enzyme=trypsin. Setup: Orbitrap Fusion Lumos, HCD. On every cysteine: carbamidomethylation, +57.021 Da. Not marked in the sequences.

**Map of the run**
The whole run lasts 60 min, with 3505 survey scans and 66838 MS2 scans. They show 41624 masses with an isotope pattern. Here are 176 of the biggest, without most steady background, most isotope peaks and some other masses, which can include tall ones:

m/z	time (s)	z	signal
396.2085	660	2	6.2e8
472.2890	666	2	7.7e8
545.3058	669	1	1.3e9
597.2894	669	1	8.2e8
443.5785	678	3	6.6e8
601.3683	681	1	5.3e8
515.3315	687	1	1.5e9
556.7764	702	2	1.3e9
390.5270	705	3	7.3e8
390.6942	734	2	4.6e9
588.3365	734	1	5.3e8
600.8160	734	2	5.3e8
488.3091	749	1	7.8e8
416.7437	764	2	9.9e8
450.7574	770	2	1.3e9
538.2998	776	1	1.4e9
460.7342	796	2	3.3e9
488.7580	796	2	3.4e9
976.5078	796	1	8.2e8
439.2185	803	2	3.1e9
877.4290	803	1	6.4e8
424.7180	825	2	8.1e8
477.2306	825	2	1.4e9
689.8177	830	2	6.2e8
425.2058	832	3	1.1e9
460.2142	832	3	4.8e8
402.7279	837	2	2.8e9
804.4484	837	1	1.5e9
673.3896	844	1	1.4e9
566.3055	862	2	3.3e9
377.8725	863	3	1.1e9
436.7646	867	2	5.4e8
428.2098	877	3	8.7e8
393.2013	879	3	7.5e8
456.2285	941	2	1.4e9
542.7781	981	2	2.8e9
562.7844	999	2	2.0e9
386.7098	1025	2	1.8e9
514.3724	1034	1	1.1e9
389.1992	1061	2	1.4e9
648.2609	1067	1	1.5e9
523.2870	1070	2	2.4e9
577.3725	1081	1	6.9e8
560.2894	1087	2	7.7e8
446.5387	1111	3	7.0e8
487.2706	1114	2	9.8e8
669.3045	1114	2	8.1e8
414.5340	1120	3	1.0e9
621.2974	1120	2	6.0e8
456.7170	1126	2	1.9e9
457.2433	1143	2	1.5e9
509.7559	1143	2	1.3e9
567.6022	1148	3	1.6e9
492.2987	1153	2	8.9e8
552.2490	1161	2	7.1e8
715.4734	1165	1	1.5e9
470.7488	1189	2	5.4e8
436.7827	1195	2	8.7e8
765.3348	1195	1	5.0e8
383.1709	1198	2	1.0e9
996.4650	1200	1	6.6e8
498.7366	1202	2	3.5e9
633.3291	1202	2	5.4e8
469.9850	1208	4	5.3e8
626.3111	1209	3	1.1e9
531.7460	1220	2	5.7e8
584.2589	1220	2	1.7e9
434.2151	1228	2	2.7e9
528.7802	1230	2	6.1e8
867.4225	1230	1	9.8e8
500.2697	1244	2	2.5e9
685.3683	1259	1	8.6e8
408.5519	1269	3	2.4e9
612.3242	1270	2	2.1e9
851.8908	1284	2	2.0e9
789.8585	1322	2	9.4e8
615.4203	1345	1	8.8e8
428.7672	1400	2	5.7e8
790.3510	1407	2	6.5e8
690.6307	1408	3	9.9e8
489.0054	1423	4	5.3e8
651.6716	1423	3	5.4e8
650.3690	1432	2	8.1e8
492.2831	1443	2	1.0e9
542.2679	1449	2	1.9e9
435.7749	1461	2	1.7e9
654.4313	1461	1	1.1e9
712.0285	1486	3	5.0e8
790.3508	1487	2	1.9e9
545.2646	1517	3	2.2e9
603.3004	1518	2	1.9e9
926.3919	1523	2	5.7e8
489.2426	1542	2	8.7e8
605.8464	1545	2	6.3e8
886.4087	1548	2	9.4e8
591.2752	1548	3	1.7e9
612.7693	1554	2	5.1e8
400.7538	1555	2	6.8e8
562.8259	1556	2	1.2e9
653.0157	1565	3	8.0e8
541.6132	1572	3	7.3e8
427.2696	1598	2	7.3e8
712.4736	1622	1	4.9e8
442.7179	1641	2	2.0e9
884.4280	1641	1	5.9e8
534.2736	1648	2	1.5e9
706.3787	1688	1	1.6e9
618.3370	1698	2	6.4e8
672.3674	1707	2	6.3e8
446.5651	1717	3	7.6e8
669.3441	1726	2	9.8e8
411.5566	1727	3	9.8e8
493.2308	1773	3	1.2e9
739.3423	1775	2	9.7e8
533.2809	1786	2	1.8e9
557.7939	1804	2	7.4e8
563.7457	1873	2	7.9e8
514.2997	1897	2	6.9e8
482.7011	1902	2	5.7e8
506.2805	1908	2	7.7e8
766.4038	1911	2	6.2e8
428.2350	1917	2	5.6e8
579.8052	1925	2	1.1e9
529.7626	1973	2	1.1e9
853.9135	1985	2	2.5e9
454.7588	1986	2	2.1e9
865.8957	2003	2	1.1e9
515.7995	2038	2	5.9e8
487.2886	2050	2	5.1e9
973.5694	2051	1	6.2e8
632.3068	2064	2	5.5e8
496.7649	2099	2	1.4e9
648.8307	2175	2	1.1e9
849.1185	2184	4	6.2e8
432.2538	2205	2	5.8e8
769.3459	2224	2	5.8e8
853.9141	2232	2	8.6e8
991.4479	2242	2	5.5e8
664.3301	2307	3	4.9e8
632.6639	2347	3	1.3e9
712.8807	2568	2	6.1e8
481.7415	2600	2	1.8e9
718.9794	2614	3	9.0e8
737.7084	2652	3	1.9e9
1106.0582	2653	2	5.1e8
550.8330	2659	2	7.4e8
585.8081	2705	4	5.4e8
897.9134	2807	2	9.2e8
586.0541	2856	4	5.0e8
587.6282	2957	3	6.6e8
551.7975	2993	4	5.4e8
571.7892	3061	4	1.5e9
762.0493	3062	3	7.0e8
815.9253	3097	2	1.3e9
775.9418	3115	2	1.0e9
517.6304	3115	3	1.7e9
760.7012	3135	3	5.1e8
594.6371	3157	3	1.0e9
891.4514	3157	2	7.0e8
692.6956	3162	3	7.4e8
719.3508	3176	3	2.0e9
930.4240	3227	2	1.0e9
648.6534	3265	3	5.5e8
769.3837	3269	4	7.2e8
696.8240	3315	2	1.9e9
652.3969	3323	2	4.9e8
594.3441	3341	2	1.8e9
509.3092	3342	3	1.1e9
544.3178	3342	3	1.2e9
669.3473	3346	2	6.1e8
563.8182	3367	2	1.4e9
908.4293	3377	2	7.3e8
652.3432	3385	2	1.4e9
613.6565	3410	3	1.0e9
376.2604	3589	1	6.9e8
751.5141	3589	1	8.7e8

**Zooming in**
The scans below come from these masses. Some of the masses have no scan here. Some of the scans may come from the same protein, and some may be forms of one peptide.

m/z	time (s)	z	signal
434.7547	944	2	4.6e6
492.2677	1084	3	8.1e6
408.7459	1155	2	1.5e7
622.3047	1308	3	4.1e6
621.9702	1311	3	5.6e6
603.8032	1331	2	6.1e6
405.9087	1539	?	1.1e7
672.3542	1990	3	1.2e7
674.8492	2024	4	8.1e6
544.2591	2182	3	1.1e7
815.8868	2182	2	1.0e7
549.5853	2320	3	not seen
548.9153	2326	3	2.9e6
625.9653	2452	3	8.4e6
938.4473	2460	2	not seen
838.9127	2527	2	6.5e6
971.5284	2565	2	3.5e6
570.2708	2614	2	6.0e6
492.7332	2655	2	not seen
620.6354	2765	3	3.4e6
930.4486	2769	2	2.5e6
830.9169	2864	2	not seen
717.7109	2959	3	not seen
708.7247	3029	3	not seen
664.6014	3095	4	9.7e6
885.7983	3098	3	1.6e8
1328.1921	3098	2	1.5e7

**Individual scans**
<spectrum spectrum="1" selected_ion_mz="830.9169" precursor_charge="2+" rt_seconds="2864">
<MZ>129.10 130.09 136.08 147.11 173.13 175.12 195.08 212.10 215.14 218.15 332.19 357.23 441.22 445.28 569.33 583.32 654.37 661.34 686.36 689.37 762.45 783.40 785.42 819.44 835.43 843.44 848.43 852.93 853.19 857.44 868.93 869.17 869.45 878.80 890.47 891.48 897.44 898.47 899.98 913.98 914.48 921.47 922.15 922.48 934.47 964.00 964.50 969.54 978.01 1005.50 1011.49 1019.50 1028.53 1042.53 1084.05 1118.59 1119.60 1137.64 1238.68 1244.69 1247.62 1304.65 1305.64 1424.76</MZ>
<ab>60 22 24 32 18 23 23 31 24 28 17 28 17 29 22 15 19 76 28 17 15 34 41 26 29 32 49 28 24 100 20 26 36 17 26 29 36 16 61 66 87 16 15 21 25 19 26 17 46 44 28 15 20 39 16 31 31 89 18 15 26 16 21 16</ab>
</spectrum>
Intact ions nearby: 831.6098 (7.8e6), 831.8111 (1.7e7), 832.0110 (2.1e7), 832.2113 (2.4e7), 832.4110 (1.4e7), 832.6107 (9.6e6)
Interpreted peaks: 175.12 y1 +R, 890.47 y7, 1118.59 y9 +DL, 1247.62 y10 +E, 1304.65 y11 +G, 215.14 a2, 1119.60 y9 13C
Peptide call: LENGEDLEMTIQLR, highly likely

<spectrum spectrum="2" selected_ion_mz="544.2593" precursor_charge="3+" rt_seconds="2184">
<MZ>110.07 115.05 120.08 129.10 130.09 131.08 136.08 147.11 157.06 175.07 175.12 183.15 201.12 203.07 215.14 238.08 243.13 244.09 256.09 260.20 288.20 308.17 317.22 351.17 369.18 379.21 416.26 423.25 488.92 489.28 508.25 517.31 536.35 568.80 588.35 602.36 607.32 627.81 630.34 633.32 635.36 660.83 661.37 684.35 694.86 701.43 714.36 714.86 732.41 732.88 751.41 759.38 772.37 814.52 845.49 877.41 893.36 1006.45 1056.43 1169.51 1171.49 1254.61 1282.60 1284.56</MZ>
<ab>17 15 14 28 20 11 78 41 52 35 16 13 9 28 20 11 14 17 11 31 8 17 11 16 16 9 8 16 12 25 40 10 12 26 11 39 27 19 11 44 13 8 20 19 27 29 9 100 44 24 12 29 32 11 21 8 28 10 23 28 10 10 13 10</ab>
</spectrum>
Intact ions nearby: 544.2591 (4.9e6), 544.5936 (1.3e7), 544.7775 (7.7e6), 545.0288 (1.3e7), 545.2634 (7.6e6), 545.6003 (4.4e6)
Interpreted peaks: 147.11 y1 +K, 260.20 y2 +I, 536.35 y4 +YI, 568.80 y9^2+, 633.32 y10^2+ +E, 714.86 y11^2+ +Y, 772.37 y12^2+ +D, 203.07 b2 +SD, 129.10 y1-H2O, 130.09 y1-NH3, 175.07 a2, 136.08 immonium Y
Peptide call: SDYEDRVDDYIIK, almost certain

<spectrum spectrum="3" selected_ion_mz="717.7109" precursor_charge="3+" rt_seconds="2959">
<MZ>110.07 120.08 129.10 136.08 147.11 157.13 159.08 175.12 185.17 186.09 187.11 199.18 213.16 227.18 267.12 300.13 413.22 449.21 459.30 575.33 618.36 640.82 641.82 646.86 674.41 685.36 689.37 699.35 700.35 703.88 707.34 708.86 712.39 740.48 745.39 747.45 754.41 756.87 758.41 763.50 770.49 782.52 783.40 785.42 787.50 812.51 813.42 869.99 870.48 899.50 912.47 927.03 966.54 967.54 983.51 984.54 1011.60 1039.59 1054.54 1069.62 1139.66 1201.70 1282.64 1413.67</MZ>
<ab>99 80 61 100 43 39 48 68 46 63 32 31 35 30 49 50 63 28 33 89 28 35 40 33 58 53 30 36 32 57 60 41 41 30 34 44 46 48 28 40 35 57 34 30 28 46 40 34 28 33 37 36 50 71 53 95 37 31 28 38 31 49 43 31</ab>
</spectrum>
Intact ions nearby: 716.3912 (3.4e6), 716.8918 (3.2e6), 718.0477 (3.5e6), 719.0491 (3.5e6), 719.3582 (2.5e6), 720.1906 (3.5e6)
Interpreted peaks: 175.12 y1 +R, 575.33 y5, 712.39 y6 +H, 912.47 y8 +EA, 983.51 y9 +A, 1054.54 y10 +A, 1282.64 y13 +GGN, 641.82 y13^2+, 1413.67 y14 +M, 707.34 y14^2+, 756.87 y15^2+ +V, 813.42 y16^2+ +I, 186.09 b2 +NA, 300.13 b3 +N, 413.22 b4 +L, 110.07 immonium H, 120.08 immonium F
Peptide call: NANLIIVMGGNAAEAHPVGFR, almost certain

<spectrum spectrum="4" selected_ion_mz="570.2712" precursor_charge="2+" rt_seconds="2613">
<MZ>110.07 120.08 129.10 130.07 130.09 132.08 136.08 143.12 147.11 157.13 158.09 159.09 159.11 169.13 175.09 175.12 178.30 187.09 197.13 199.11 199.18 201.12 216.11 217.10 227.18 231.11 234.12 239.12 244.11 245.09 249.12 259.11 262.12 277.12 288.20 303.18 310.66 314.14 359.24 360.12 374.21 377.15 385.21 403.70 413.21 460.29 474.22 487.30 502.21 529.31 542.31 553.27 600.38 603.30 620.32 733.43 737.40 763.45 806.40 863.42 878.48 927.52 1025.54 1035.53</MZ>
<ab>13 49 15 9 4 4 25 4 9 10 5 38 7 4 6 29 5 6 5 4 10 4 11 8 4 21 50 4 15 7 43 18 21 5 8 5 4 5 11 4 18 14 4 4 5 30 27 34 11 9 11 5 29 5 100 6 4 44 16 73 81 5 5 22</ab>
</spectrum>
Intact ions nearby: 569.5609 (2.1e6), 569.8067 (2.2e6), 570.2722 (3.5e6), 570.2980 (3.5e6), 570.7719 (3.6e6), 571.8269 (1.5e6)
Interpreted peaks: 175.12 y1 +R, 288.20 y2 +I, 359.24 y3 +A, 460.29 y4 +T, 620.32 y5 +C, 310.66 y5^2+, 806.40 y6 +W, 403.70 y6^2+, 863.42 y7 +G, 277.12 b2 +EF, 158.09 y1-NH3, 603.30 y5-NH3, 259.11 b2-H2O, 502.21 b4-H2O, 249.12 a2, 216.11 int. GW-CO, 244.11 int. GW, 120.08 immonium F, 159.09 immonium W
Peptide call: EFGWCTAIR, almost certain

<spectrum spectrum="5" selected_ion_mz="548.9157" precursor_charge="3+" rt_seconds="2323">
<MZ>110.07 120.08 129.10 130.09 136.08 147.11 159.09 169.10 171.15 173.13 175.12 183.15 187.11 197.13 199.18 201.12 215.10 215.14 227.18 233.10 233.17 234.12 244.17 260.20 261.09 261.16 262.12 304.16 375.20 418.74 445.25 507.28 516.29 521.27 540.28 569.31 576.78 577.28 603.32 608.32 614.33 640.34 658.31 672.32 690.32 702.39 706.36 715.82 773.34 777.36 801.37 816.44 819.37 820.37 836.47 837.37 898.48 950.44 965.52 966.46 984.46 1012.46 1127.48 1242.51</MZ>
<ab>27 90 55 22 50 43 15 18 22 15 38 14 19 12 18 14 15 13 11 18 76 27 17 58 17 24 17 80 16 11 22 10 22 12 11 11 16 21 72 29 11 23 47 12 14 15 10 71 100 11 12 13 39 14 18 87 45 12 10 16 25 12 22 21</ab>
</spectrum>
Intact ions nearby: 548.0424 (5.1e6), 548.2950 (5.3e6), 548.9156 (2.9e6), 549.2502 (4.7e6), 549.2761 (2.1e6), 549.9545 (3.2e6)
Interpreted peaks: 175.12 y1 +R, 304.16 y2 +E, 690.32 y5 +RDD, 576.78 y8^2+ +YWL, 658.31 y9^2+ +Y, 715.82 y10^2+ +D, 773.34 y11^2+ +D, 215.10 b2 +VD, 672.32 y5-H2O, 187.11 a2, 136.08 immonium Y, 159.09 immonium W, 577.28 y8^2+ 13C
Peptide call: VDDYYWLRDDER, almost certain

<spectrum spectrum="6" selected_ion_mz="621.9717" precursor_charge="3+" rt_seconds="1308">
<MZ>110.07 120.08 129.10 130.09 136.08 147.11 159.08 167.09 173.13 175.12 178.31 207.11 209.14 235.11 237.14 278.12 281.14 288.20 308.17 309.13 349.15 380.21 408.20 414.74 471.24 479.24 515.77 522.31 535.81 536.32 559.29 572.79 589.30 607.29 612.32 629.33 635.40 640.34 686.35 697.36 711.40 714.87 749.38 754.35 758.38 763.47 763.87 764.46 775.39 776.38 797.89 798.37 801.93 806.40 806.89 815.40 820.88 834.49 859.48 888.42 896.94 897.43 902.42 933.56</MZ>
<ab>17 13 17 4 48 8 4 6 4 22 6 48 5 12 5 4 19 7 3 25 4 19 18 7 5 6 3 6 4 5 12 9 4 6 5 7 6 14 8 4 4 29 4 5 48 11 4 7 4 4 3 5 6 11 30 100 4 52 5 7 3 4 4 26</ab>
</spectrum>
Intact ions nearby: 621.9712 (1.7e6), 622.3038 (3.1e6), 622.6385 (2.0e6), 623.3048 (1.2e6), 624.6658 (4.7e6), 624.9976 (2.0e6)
Interpreted peaks: 175.12 y1 +R, 559.29 y5, 414.74 y7^2+ +RI, 515.77 y9^2+ +SD, 572.79 y10^2+ +N, 629.33 y11^2+ +L, 686.35 y12^2+ +N, 714.87 y13^2+ +G, 758.38 y14^2+ +S, 815.40 y15^2+ +N, 896.94 y16^2+ +Y, 235.11 b2 +AY, 349.15 b3 +N, 749.38 y14-H2O^2+, 806.40 y15-H2O^2+, 806.89 y15-NH3^2+, 888.42 y16-NH3^2+, 207.11 a2, 159.08 int. GT, 278.12 int. YN, 136.08 immonium Y, 897.43 y16^2+ 13C
Peptide call: AYNSGNLNSDRIPGTER, almost certain
Apparently also in the isolation window: GGGHVAQIYAIR (2+, m/z 621.34): 288.20 y2, 309.13 b4, 408.20 b5, 479.24 b6, 522.31 y4, 607.29 b7, 834.49 y7, 933.56 y8

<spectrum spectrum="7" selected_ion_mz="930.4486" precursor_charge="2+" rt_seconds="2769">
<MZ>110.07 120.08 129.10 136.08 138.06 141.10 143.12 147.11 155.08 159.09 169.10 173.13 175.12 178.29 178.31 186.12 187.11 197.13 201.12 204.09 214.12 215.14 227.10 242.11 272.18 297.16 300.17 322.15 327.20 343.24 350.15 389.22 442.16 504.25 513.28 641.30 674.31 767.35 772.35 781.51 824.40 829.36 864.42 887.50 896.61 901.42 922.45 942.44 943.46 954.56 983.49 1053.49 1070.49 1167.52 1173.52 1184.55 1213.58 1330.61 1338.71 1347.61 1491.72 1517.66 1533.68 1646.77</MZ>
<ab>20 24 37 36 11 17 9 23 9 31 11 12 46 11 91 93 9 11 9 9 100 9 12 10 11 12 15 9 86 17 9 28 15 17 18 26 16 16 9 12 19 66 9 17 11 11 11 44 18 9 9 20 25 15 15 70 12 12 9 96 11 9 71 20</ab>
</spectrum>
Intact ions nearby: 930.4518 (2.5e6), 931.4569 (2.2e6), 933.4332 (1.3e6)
Interpreted peaks: 175.12 y1 +R, 389.22 y3 +VD, 504.25 y4 +D, 641.30 y5 +H, 772.35 y6 +M, 829.36 y7 +G, 942.44 y8 +L, 1070.49 y9 +Q, 1184.55 y10 +N, 1347.61 y11 +Y, 674.31 y11^2+, 1533.68 y12 +W, 767.35 y12^2+, 1646.77 y13 +L, 214.12 b2 +NV, 327.20 b3 +L, 513.28 b4 +W, 1053.49 y9-NH3, 1167.52 y10-NH3, 1330.61 y11-NH3, 864.42 y14-H2O^2+, 901.42 b7-NH3, 186.12 a2, 272.18 int. LW-CO, 300.17 int. LW, 322.15 int. WY-CO, 350.15 int. WY, 110.07 immonium H, 136.08 immonium Y, 159.09 immonium W
Peptide call: NVLWYNQLGMHDVDR, almost certain

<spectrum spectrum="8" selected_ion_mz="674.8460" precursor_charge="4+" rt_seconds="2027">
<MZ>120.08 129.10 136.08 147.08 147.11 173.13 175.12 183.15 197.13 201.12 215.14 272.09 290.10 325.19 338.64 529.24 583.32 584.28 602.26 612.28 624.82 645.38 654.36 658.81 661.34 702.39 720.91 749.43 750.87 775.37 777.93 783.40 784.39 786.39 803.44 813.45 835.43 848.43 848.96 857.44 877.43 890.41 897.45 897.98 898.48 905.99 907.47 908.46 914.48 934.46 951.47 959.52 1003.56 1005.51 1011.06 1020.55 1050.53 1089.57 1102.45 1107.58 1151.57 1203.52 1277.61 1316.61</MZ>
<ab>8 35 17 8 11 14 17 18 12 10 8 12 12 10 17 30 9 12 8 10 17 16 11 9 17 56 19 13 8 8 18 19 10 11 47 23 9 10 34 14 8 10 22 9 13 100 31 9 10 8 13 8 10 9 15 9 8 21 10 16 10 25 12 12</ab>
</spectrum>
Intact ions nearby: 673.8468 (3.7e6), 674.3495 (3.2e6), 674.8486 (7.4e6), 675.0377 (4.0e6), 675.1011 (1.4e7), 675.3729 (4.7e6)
Interpreted peaks: 175.12 y1 +R, 749.43 y6, 720.91 y12^2+, 777.93 y13^2+ +N, 813.45 y14^2+ +A, 848.96 y15^2+ +A, 905.99 y16^2+ +N, 1011.06 y18^2+ +PL, 529.24 b5, 338.64 b6^2+ +M[Oxidation], 612.28 b6-CH4SO, 325.19 int. PLN, 136.08 immonium Y
Peptide call: RGEEGM[Oxidation]PLNAANPR[Methyl]PNNVYGQIIR, less likely

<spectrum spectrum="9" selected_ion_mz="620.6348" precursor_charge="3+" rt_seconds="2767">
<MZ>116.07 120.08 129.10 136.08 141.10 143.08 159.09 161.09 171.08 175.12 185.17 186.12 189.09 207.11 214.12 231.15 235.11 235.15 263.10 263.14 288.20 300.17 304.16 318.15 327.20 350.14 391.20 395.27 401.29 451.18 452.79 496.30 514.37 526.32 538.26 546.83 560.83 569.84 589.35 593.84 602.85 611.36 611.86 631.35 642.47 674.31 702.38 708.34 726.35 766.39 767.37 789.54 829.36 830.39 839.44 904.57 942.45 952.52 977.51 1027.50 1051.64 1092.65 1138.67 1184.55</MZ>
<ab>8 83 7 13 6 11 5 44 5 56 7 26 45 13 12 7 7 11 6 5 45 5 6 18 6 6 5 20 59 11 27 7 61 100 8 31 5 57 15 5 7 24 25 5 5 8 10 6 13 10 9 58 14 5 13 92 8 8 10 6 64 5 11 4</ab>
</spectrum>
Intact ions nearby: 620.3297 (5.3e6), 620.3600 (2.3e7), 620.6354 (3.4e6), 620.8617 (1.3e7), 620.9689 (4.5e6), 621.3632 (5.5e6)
Same neutral mass as scan 7, at another charge and at about the same time. Shared peaks include scan 7's b2, b3, y1, y7, y8, y10 and y11^2+.
Interpreted peaks: 175.12 y1 +R, 829.36 y7, 942.45 y8 +L, 1184.55 y10 +NQ, 674.31 y11^2+ +Y, 214.12 b2 +NV, 327.20 b3 +L, 186.12 a2, 136.08 immonium Y, 159.09 immonium W
Peptide call: NVLWYNQLGMHDVDR, highly likely

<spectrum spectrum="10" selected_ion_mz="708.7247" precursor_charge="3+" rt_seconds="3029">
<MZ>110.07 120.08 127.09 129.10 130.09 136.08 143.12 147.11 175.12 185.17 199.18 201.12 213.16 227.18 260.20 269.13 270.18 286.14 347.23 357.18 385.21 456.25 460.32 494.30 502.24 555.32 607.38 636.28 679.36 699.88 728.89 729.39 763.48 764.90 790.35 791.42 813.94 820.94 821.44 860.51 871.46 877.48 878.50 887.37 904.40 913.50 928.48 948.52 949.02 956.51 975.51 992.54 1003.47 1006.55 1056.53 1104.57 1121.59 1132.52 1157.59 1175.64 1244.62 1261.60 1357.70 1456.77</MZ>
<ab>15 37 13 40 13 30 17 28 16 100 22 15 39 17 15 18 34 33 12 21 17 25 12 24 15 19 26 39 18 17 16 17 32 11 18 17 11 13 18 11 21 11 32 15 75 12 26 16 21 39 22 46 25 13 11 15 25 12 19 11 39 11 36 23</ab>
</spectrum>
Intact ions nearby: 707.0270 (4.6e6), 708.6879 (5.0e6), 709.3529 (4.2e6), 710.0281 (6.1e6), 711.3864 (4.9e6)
Interpreted peaks: 147.11 y1 +K, 260.20 y2 +L, 347.23 y3 +S, 460.32 y4 +I, 791.42 y7 +SED, 928.48 y8 +H, 1056.53 y9 +Q, 1157.59 y10 +T, 1244.62 y11 +S, 1357.70 y12 +L, 679.36 y12^2+, 1456.77 y13 +V, 728.89 y13^2+, 813.94 y15^2+ +AV, 871.46 y16^2+ +D, 956.51 y18^2+ +GI, 213.16 b2 +IV, 270.18 b3 +G, 129.10 y1-H2O, 130.09 y1-NH3, 185.17 a2, 286.14 int. GID, 357.18 int. GIDA, 385.21 int. VGID, 110.07 immonium H, 729.39 y13^2+ 13C
Peptide call: IVGIDAVVLSTQHSEDISLK, almost certain

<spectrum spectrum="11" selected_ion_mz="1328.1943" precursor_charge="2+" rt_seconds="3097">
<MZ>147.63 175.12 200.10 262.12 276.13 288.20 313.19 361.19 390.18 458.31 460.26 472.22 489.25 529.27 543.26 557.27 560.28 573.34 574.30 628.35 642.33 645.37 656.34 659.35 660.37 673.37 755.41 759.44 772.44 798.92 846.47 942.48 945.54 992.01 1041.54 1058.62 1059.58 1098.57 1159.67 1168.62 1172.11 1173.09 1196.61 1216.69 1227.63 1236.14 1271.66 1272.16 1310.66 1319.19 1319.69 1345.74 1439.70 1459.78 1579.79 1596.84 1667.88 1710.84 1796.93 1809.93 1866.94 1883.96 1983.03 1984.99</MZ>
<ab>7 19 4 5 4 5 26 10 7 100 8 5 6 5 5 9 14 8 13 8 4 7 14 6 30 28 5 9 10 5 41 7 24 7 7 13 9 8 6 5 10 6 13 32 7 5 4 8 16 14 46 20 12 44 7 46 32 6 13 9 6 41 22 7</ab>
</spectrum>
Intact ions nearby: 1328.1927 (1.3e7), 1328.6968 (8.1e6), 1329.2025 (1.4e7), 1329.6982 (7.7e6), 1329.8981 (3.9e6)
Interpreted peaks: 175.12 y1 +R, 288.20 y2 +I, 458.31 y4 +GI, 573.34 y5 +D, 660.37 y6 +S, 759.44 y7 +V, 846.47 y8 +S, 945.54 y9 +V, 1058.62 y10 +I, 1159.67 y11 +T, 1216.69 y12 +G, 1345.74 y13 +E, 1459.78 y14 +N, 1596.84 y15 +H, 798.92 y15^2+, 1667.88 y16 +A, 1796.93 y17 +E, 1883.96 y18 +S, 942.48 y18^2+, 1983.03 y19 +V, 992.01 y19^2+, 1041.54 y20^2+ +V, 1098.57 y21^2+ +N, 1172.11 y22^2+ +F, 1236.14 y23^2+ +Q, 1271.66 y24^2+ +A, 313.19 b3 +IAQ, 460.26 b4 +F, 574.30 b5 +N, 673.37 b6 +V, 772.44 b7 +V, 1196.61 b11, 1310.66 b12 +N, 1439.70 b13 +E, 1710.84 b16 +GTI, 1809.93 b17 +V, 1866.94 y18-NH3, 1227.63 y23-NH3^2+, 557.27 b5-NH3, 656.34 b6-NH3, 755.41 b7-NH3, 645.37 a6, 1168.62 a11, 1319.19 prec-H2O^2+, 1319.69 prec-NH3^2+, 200.10 int. AQ, 262.12 int. FN, 276.13 int. QF, 361.19 int. FNV, 390.18 int. QFN, 489.25 int. QFNV, 1272.16 y24^2+ 13C
Peptide call: IAQFNVVSEAHNEGTIVSVSDGIIR, almost certain

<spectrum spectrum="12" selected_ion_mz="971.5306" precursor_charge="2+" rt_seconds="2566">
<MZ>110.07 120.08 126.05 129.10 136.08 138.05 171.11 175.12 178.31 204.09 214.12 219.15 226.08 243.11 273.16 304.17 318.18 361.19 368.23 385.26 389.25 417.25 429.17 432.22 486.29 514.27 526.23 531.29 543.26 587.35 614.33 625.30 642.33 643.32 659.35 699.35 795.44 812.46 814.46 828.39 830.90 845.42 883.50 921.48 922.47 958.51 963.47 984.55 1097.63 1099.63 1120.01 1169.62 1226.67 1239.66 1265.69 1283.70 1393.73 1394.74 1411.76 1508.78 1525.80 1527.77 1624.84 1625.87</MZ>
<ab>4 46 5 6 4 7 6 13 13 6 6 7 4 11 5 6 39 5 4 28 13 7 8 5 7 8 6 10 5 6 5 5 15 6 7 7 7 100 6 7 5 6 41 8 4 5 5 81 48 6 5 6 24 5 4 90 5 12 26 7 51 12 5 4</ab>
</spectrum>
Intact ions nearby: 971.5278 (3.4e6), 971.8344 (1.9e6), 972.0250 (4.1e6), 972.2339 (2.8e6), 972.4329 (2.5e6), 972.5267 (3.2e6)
Interpreted peaks: 175.12 y1 +R, 385.26 y3 +PI, 587.35 y5 +TT, 812.46 y7 +PQ, 883.50 y8 +A, 984.55 y9 +T, 1097.63 y10 +I, 1226.67 y11 +E, 1283.70 y12 +G, 1411.76 y13 +Q, 1525.80 y14 +N, 171.11 b2 +LG, 318.18 b3 +F, 417.25 b4 +V, 531.29 b5 +N, 659.35 b6 +Q, 845.42 b8 +GE, 368.23 y3-NH3, 795.44 y7-NH3, 1265.69 y12-H2O, 1394.74 y13-NH3, 1508.78 y14-NH3, 514.27 b5-NH3, 642.33 b6-NH3, 699.35 b7-NH3, 828.39 b8-NH3, 389.25 a4, 214.12 int. VN, 243.11 int. NQ, 304.17 int. GFV, 120.08 immonium F
Peptide call: LGFVNQGEITAPQTTPIR, highly likely

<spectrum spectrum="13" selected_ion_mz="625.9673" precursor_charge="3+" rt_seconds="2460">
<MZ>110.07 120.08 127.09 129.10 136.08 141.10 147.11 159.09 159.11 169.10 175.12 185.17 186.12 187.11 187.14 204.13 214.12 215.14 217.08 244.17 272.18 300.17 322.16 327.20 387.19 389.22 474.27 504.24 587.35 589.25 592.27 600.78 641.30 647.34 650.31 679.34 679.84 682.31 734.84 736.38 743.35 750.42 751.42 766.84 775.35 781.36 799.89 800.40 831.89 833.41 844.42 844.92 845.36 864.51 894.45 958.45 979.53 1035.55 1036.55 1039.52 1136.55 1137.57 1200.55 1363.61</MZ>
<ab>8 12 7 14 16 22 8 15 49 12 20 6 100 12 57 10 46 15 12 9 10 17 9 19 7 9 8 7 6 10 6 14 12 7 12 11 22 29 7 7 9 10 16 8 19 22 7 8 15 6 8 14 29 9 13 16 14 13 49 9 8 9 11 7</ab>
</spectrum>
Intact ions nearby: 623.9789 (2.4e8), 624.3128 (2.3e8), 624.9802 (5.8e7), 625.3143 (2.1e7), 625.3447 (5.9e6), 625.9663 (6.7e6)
Relative to scan 7, this peptide measures about 16.00 Da heavier. Recurring here: that scan's b2, b3, y1, y3, y4 and y5. Moved by the same mass, divided by the ion's charge: that scan's y7 to 845.36, y8 to 958.45, y10 to 1200.55, y11 to 1363.61, y11^2+ to 682.31.
Interpreted peaks: 175.12 y1 +R, 389.22 y3 +VD, 504.24 y4 +D, 641.30 y5 +H, 845.36 y7 +GM[Oxidation], 958.45 y8 +L, 1200.55 y10 +NQ, 600.78 y10^2+, 1363.61 y11 +Y, 682.31 y11^2+, 775.35 y12^2+ +W, 831.89 y13^2+ +L, 214.12 b2 +NV, 327.20 b3 +L, 781.36 y7-CH4SO, 894.45 y8-CH4SO, 1136.55 y10-CH4SO, 592.27 y10-NH3^2+, 650.31 y11-CH4SO^2+, 743.35 y12-CH4SO^2+, 766.84 y12-NH3^2+, 799.89 y13-CH4SO^2+, 186.12 a2, 272.18 int. LW-CO, 300.17 int. LW, 110.07 immonium H, 136.08 immonium Y, 159.09 immonium W, 800.40 y13-CH4SO^2+ 13C
Peptide call: NVLWYNQLGM[Oxidation]HDVDR, almost certain

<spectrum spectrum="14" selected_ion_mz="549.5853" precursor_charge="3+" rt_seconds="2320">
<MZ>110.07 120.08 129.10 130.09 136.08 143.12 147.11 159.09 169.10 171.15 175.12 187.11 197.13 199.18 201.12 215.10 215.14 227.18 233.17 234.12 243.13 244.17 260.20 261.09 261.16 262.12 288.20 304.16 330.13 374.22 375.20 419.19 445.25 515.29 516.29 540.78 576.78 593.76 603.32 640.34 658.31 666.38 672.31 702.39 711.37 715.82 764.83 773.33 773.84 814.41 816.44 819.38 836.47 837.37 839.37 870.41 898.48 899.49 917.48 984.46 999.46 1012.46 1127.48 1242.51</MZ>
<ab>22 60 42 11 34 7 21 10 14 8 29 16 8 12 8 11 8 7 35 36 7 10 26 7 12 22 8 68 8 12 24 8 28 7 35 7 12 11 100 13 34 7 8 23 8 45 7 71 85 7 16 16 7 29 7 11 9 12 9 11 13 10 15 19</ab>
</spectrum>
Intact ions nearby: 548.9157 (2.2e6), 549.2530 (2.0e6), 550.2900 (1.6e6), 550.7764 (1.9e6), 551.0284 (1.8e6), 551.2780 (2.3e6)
Interpreted peaks: 175.12 y1 +R, 304.16 y2 +E, 419.19 y3 +D, 576.78 y8^2+, 658.31 y9^2+ +Y, 715.82 y10^2+ +D, 773.33 y11^2+ +D, 215.10 b2 +VD, 330.13 b3 +D, 672.31 y5-H2O, 764.83 y11-NH3^2+, 187.11 a2, 136.08 immonium Y, 159.09 immonium W, 773.84 y11^2+ 13C
Peptide call: VDDYYWLRDDER picked at isotope +2, almost certain

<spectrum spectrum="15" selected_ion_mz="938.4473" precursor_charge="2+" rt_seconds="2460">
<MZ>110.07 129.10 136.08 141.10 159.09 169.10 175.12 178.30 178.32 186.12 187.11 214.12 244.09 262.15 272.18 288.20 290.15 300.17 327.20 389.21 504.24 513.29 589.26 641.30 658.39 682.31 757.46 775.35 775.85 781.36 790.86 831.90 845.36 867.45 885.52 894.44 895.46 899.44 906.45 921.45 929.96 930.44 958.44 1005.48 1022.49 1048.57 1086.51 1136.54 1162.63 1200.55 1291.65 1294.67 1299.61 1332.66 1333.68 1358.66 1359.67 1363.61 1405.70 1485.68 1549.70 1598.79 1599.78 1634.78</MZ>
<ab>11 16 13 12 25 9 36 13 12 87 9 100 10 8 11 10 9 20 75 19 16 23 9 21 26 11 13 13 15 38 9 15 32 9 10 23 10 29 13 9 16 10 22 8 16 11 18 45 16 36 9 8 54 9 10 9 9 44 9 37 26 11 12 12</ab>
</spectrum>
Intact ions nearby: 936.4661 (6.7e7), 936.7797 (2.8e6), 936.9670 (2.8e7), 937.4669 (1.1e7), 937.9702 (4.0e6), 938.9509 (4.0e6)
The same neutral mass as scan 13, at another charge and at about the same time. Shared peaks include that scan's y5, y7, y8, y10, y11, y11^2+, y12^2+ and y13^2+.
Interpreted peaks: 175.12 y1 +R, 290.15 y2 +D, 389.21 y3 +V, 504.24 y4 +D, 641.30 y5 +H, 845.36 y7 +GM[Oxidation], 958.44 y8 +L, 1086.51 y9 +Q, 1200.55 y10 +N, 1363.61 y11 +Y, 682.31 y11^2+, 1549.70 y12 +W, 775.35 y12^2+, 831.90 y13^2+ +L, 214.12 b2 +NV, 327.20 b3 +L, 513.29 b4 +W, 781.36 y7-CH4SO, 894.44 y8-CH4SO, 1136.54 y10-CH4SO, 1299.61 y11-CH4SO, 1485.68 y12-CH4SO, 186.12 a2, 906.45 prec-CH4SO^2+, 272.18 int. LW-CO, 300.17 int. LW, 110.07 immonium H, 136.08 immonium Y, 159.09 immonium W, 775.85 y12^2+ 13C
Peptide call: NVLWYNQLGM[Oxidation]HDVDR, almost certain

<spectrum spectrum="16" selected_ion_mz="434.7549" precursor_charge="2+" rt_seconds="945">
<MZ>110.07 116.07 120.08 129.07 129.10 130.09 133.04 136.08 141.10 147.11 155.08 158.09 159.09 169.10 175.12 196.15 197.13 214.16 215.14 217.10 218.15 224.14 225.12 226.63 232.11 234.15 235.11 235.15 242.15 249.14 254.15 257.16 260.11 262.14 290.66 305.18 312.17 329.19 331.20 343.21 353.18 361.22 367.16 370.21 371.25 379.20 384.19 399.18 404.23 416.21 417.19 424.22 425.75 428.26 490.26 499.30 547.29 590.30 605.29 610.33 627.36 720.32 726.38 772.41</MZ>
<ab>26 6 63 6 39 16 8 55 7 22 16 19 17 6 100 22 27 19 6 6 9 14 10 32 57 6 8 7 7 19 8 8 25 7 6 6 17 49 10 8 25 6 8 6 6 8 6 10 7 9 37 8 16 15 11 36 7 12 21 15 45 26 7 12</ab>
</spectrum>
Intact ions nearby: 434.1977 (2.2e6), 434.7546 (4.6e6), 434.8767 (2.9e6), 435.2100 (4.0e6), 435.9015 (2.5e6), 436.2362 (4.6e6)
Interpreted peaks: 175.12 y1 +R, 329.19 y3 +PG, 428.26 y4 +V, 499.30 y5 +A, 627.36 y6 +Q, 242.15 b2 +QL, 370.21 b3 +Q, 158.09 y1-NH3, 312.17 y3-NH3, 610.33 y6-NH3, 224.14 b2-H2O, 225.12 b2-NH3, 353.18 b3-NH3, 424.22 b4-NH3, 214.16 a2, 425.75 prec-H2O^2+, 254.15 int. VPG
Peptide call: QLQAVPGR, almost certain

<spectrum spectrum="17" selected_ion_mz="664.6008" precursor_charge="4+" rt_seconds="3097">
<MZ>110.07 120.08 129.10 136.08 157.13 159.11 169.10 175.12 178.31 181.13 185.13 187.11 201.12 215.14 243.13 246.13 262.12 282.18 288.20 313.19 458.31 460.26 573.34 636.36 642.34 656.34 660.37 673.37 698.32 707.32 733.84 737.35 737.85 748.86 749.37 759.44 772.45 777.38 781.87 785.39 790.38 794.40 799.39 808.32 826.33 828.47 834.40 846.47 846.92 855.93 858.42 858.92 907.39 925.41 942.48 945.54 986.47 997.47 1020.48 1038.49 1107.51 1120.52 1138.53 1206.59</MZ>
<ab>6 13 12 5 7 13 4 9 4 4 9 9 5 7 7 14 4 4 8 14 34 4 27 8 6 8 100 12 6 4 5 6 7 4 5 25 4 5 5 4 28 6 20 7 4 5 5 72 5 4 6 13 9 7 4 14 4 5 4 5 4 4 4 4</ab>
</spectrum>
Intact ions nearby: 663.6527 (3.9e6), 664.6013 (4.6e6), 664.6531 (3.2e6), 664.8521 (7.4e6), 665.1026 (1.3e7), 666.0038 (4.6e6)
The same neutral mass as scan 11, in a different charge state and at about the same time. Shared peaks include that scan's y2, y4, y5, y6, y7, y8, y9 and y18^2+.
Interpreted peaks: 175.12 y1 +R, 288.20 y2 +I, 458.31 y4 +GI, 573.34 y5 +D, 660.37 y6 +S, 759.44 y7 +V, 846.47 y8 +S, 945.54 y9 +V, 942.48 y18^2+, 185.13 b2 +IA, 313.19 b3 +Q, 460.26 b4 +F, 673.37 b6 +NV, 772.45 b7 +V, 748.86 b14^2+, 799.39 b15^2+ +T, 855.93 b16^2+ +I, 828.47 y8-H2O, 656.34 b6-NH3, 790.38 b15-H2O^2+, 846.92 b16-H2O^2+, 157.13 a2, 159.11 int. VS-CO, 169.10 int. VS-H2O, 187.11 int. VS, 215.14 int. TI, 262.12 int. FN, 110.07 immonium H, 120.08 immonium F, 749.37 b14^2+ 13C
Peptide call: IAQFNVVSEAHNEGTIVSVSDGIIR, almost certain

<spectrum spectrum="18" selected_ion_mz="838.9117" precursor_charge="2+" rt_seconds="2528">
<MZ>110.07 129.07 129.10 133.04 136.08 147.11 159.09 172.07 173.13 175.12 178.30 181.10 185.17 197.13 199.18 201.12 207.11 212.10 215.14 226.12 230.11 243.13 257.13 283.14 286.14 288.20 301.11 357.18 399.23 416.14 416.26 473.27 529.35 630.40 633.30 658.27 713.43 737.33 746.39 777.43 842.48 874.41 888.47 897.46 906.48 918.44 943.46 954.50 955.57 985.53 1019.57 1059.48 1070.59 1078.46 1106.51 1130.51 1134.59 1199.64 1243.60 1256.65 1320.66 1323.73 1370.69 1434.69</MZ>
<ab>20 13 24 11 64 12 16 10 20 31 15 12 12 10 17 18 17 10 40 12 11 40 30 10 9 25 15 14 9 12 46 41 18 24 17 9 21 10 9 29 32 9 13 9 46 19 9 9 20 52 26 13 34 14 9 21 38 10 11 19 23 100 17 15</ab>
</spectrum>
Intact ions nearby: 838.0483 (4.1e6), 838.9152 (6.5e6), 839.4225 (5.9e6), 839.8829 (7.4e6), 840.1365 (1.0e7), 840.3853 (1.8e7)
Relative to scan 1, the neutral mass is about 15.99 Da heavier. Shared peaks include scan 1's y1. Moved by the same mass: scan 1's y7 to 906.48, y9 to 1134.59, y11 to 1320.66.
Interpreted peaks: 175.12 y1 +R, 288.20 y2 +L, 416.26 y3 +Q, 529.35 y4 +I, 630.40 y5 +T, 777.43 y6 +M[Oxidation], 906.48 y7 +E, 1019.57 y8 +L, 1134.59 y9 +D, 1320.66 y11 +GE, 1434.69 y12 +N, 243.13 b2 +LE, 357.18 b3 +N, 658.27 b6 +GED, 713.43 y6-CH4SO, 842.48 y7-CH4SO, 888.47 y7-H2O, 1070.59 y9-CH4SO, 1256.65 y11-CH4SO, 1370.69 y12-CH4SO, 215.14 a2, 301.11 int. ENG, 416.14 int. NGED
Peptide call: LENGEDLEM[Oxidation]TIQLR, almost certain

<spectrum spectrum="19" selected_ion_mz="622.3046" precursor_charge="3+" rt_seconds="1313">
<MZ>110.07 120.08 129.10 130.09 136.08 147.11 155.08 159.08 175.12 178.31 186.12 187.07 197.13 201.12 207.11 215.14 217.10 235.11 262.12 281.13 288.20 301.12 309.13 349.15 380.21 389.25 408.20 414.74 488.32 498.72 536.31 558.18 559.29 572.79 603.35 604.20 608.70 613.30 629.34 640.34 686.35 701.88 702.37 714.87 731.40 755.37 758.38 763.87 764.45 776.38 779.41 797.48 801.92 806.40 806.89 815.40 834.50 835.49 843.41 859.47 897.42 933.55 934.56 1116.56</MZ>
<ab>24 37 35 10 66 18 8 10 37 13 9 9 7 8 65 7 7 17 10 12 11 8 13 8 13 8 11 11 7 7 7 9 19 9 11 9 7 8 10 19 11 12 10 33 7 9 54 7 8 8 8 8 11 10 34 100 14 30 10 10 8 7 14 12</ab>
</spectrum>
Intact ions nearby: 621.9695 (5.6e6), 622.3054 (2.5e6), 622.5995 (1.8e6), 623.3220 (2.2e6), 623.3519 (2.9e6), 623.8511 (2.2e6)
Interpreted peaks: 175.12 y1 +R, 559.29 y5, 414.74 y7^2+ +RI, 572.79 y10^2+ +NSD, 629.34 y11^2+ +L, 686.35 y12^2+ +N, 714.87 y13^2+ +G, 758.38 y14^2+ +S, 815.40 y15^2+ +N, 235.11 b2 +AY, 349.15 b3 +N, 806.40 y15-H2O^2+, 806.89 y15-NH3^2+, 217.10 b2-H2O, 207.11 a2, 155.08 int. PG, 159.08 int. GT, 136.08 immonium Y
Peptide call: AYNSGNLNSDRIPGTER picked at isotope +1, almost certain

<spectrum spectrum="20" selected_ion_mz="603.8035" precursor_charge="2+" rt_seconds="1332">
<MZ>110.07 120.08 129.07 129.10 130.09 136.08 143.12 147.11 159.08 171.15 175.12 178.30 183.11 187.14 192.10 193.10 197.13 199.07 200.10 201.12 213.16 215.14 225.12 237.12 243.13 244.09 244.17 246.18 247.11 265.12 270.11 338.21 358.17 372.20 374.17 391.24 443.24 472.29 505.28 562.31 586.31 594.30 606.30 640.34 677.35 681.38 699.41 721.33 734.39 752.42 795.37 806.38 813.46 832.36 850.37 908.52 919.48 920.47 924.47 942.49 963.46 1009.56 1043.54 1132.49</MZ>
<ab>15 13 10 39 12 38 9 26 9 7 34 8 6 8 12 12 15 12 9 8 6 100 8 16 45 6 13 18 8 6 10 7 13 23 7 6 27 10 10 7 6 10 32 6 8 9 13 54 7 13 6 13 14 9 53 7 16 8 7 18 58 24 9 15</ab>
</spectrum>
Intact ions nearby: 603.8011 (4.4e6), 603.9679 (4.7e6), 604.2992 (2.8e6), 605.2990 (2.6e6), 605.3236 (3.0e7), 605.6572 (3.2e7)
Interpreted peaks: 147.11 y1 +K, 246.18 y2 +V, 699.41 y7, 813.46 y8 +N, 942.49 y9 +E, 1043.54 y10 +T, 265.12 b2 +YT, 129.10 y1-H2O, 130.09 y1-NH3, 247.11 b2-H2O, 237.12 a2, 136.08 immonium Y
Peptide call: YTENGPEGLVK, almost certain

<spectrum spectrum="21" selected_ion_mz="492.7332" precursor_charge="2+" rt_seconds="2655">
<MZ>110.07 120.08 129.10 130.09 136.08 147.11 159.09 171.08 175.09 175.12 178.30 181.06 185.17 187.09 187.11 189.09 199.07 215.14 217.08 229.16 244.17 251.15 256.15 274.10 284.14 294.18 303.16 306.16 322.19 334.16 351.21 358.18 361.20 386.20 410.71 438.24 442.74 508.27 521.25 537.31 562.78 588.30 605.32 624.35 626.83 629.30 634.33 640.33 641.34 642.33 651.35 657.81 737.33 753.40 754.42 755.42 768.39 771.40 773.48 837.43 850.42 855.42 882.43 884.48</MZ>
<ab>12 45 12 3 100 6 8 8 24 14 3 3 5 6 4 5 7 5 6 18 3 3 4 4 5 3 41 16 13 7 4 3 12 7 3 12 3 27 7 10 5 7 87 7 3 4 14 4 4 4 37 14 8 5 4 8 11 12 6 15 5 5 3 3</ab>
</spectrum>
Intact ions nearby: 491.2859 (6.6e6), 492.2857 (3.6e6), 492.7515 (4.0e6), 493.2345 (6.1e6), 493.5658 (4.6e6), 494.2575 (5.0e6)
Interpreted peaks: 175.12 y1 +R, 322.19 y2 +F, 508.27 y3 +W, 605.32 y4 +P, 303.16 y4^2+, 768.39 y5 +Y, 855.42 y6 +S, 217.08 b2 +ES, 588.30 y4-NH3, 199.07 b2-H2O, 189.09 a2, 256.15 int. PW-CO, 284.14 int. PW, 306.16 int. WF-CO, 334.16 int. WF, 120.08 immonium F, 136.08 immonium Y, 159.09 immonium W
Peptide call: ESYPWFR, almost certain
Apparently also in the isolation window: YGDEELHLCVSR (3+, m/z 493.23): 521.25 y4, 634.33 y5, 771.40 y6, 884.48 y7

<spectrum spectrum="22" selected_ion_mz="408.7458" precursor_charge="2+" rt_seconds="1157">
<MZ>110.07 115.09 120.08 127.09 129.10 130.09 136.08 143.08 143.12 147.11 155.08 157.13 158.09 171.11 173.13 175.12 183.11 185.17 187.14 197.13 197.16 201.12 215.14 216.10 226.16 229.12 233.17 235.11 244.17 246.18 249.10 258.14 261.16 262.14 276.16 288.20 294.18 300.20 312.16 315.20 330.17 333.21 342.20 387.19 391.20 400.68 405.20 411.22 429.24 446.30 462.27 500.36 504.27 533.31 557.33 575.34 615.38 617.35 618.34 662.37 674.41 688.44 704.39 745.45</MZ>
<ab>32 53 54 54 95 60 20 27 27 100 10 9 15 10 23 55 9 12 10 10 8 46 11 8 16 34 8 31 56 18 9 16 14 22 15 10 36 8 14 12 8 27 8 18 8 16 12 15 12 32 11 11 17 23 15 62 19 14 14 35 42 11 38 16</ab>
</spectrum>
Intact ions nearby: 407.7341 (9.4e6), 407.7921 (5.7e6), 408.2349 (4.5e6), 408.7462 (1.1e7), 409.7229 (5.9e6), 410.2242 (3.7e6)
Interpreted peaks: 147.11 y1 +K, 246.18 y2 +V, 333.21 y3 +S, 446.30 y4 +L, 575.34 y5 +E, 674.41 y6 +V, 745.45 y7 +A, 143.08 b2 +AA, 129.10 y1-H2O, 130.09 y1-NH3, 315.20 y3-H2O, 215.14 y4-NH3^2+, 557.33 y5-H2O, 115.09 a2, 312.16 int. ELS-H2O, 330.17 int. ELS, 342.20 int. VEL, 429.24 int. VELS
Peptide call: AAVELSVK, almost certain

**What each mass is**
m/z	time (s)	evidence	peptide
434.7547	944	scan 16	QLQAVPGR
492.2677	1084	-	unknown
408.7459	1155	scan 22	AAVELSVK
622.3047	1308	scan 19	AYNSGNLNSDRIPGTER picked at isotope +1
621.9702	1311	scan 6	AYNSGNLNSDRIPGTER
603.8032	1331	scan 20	YTENGPEGLVK
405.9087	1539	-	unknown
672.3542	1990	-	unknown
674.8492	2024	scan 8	RGEEGM[Oxidation]PLNAANPR[Methyl]PNNVYGQIIR (only a guess)
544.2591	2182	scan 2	SDYEDRVDDYIIK
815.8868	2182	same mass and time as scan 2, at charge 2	SDYEDRVDDYIIK
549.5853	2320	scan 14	VDDYYWLRDDER picked at isotope +2
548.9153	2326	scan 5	VDDYYWLRDDER
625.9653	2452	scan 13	NVLWYNQLGM[Oxidation]HDVDR
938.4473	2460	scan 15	NVLWYNQLGM[Oxidation]HDVDR
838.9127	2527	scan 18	LENGEDLEM[Oxidation]TIQLR
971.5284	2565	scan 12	LGFVNQGEITAPQTTPIR
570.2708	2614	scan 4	EFGWCTAIR
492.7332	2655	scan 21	ESYPWFR
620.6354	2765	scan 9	NVLWYNQLGMHDVDR
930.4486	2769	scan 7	NVLWYNQLGMHDVDR
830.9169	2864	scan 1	LENGEDLEMTIQLR
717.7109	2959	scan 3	NANLIIVMGGNAAEAHPVGFR
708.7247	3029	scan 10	IVGIDAVVLSTQHSEDISLK
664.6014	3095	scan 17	IAQFNVVSEAHNEGTIVSVSDGIIR
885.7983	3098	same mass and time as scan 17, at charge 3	IAQFNVVSEAHNEGTIVSVSDGIIR
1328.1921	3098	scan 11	IAQFNVVSEAHNEGTIVSVSDGIIR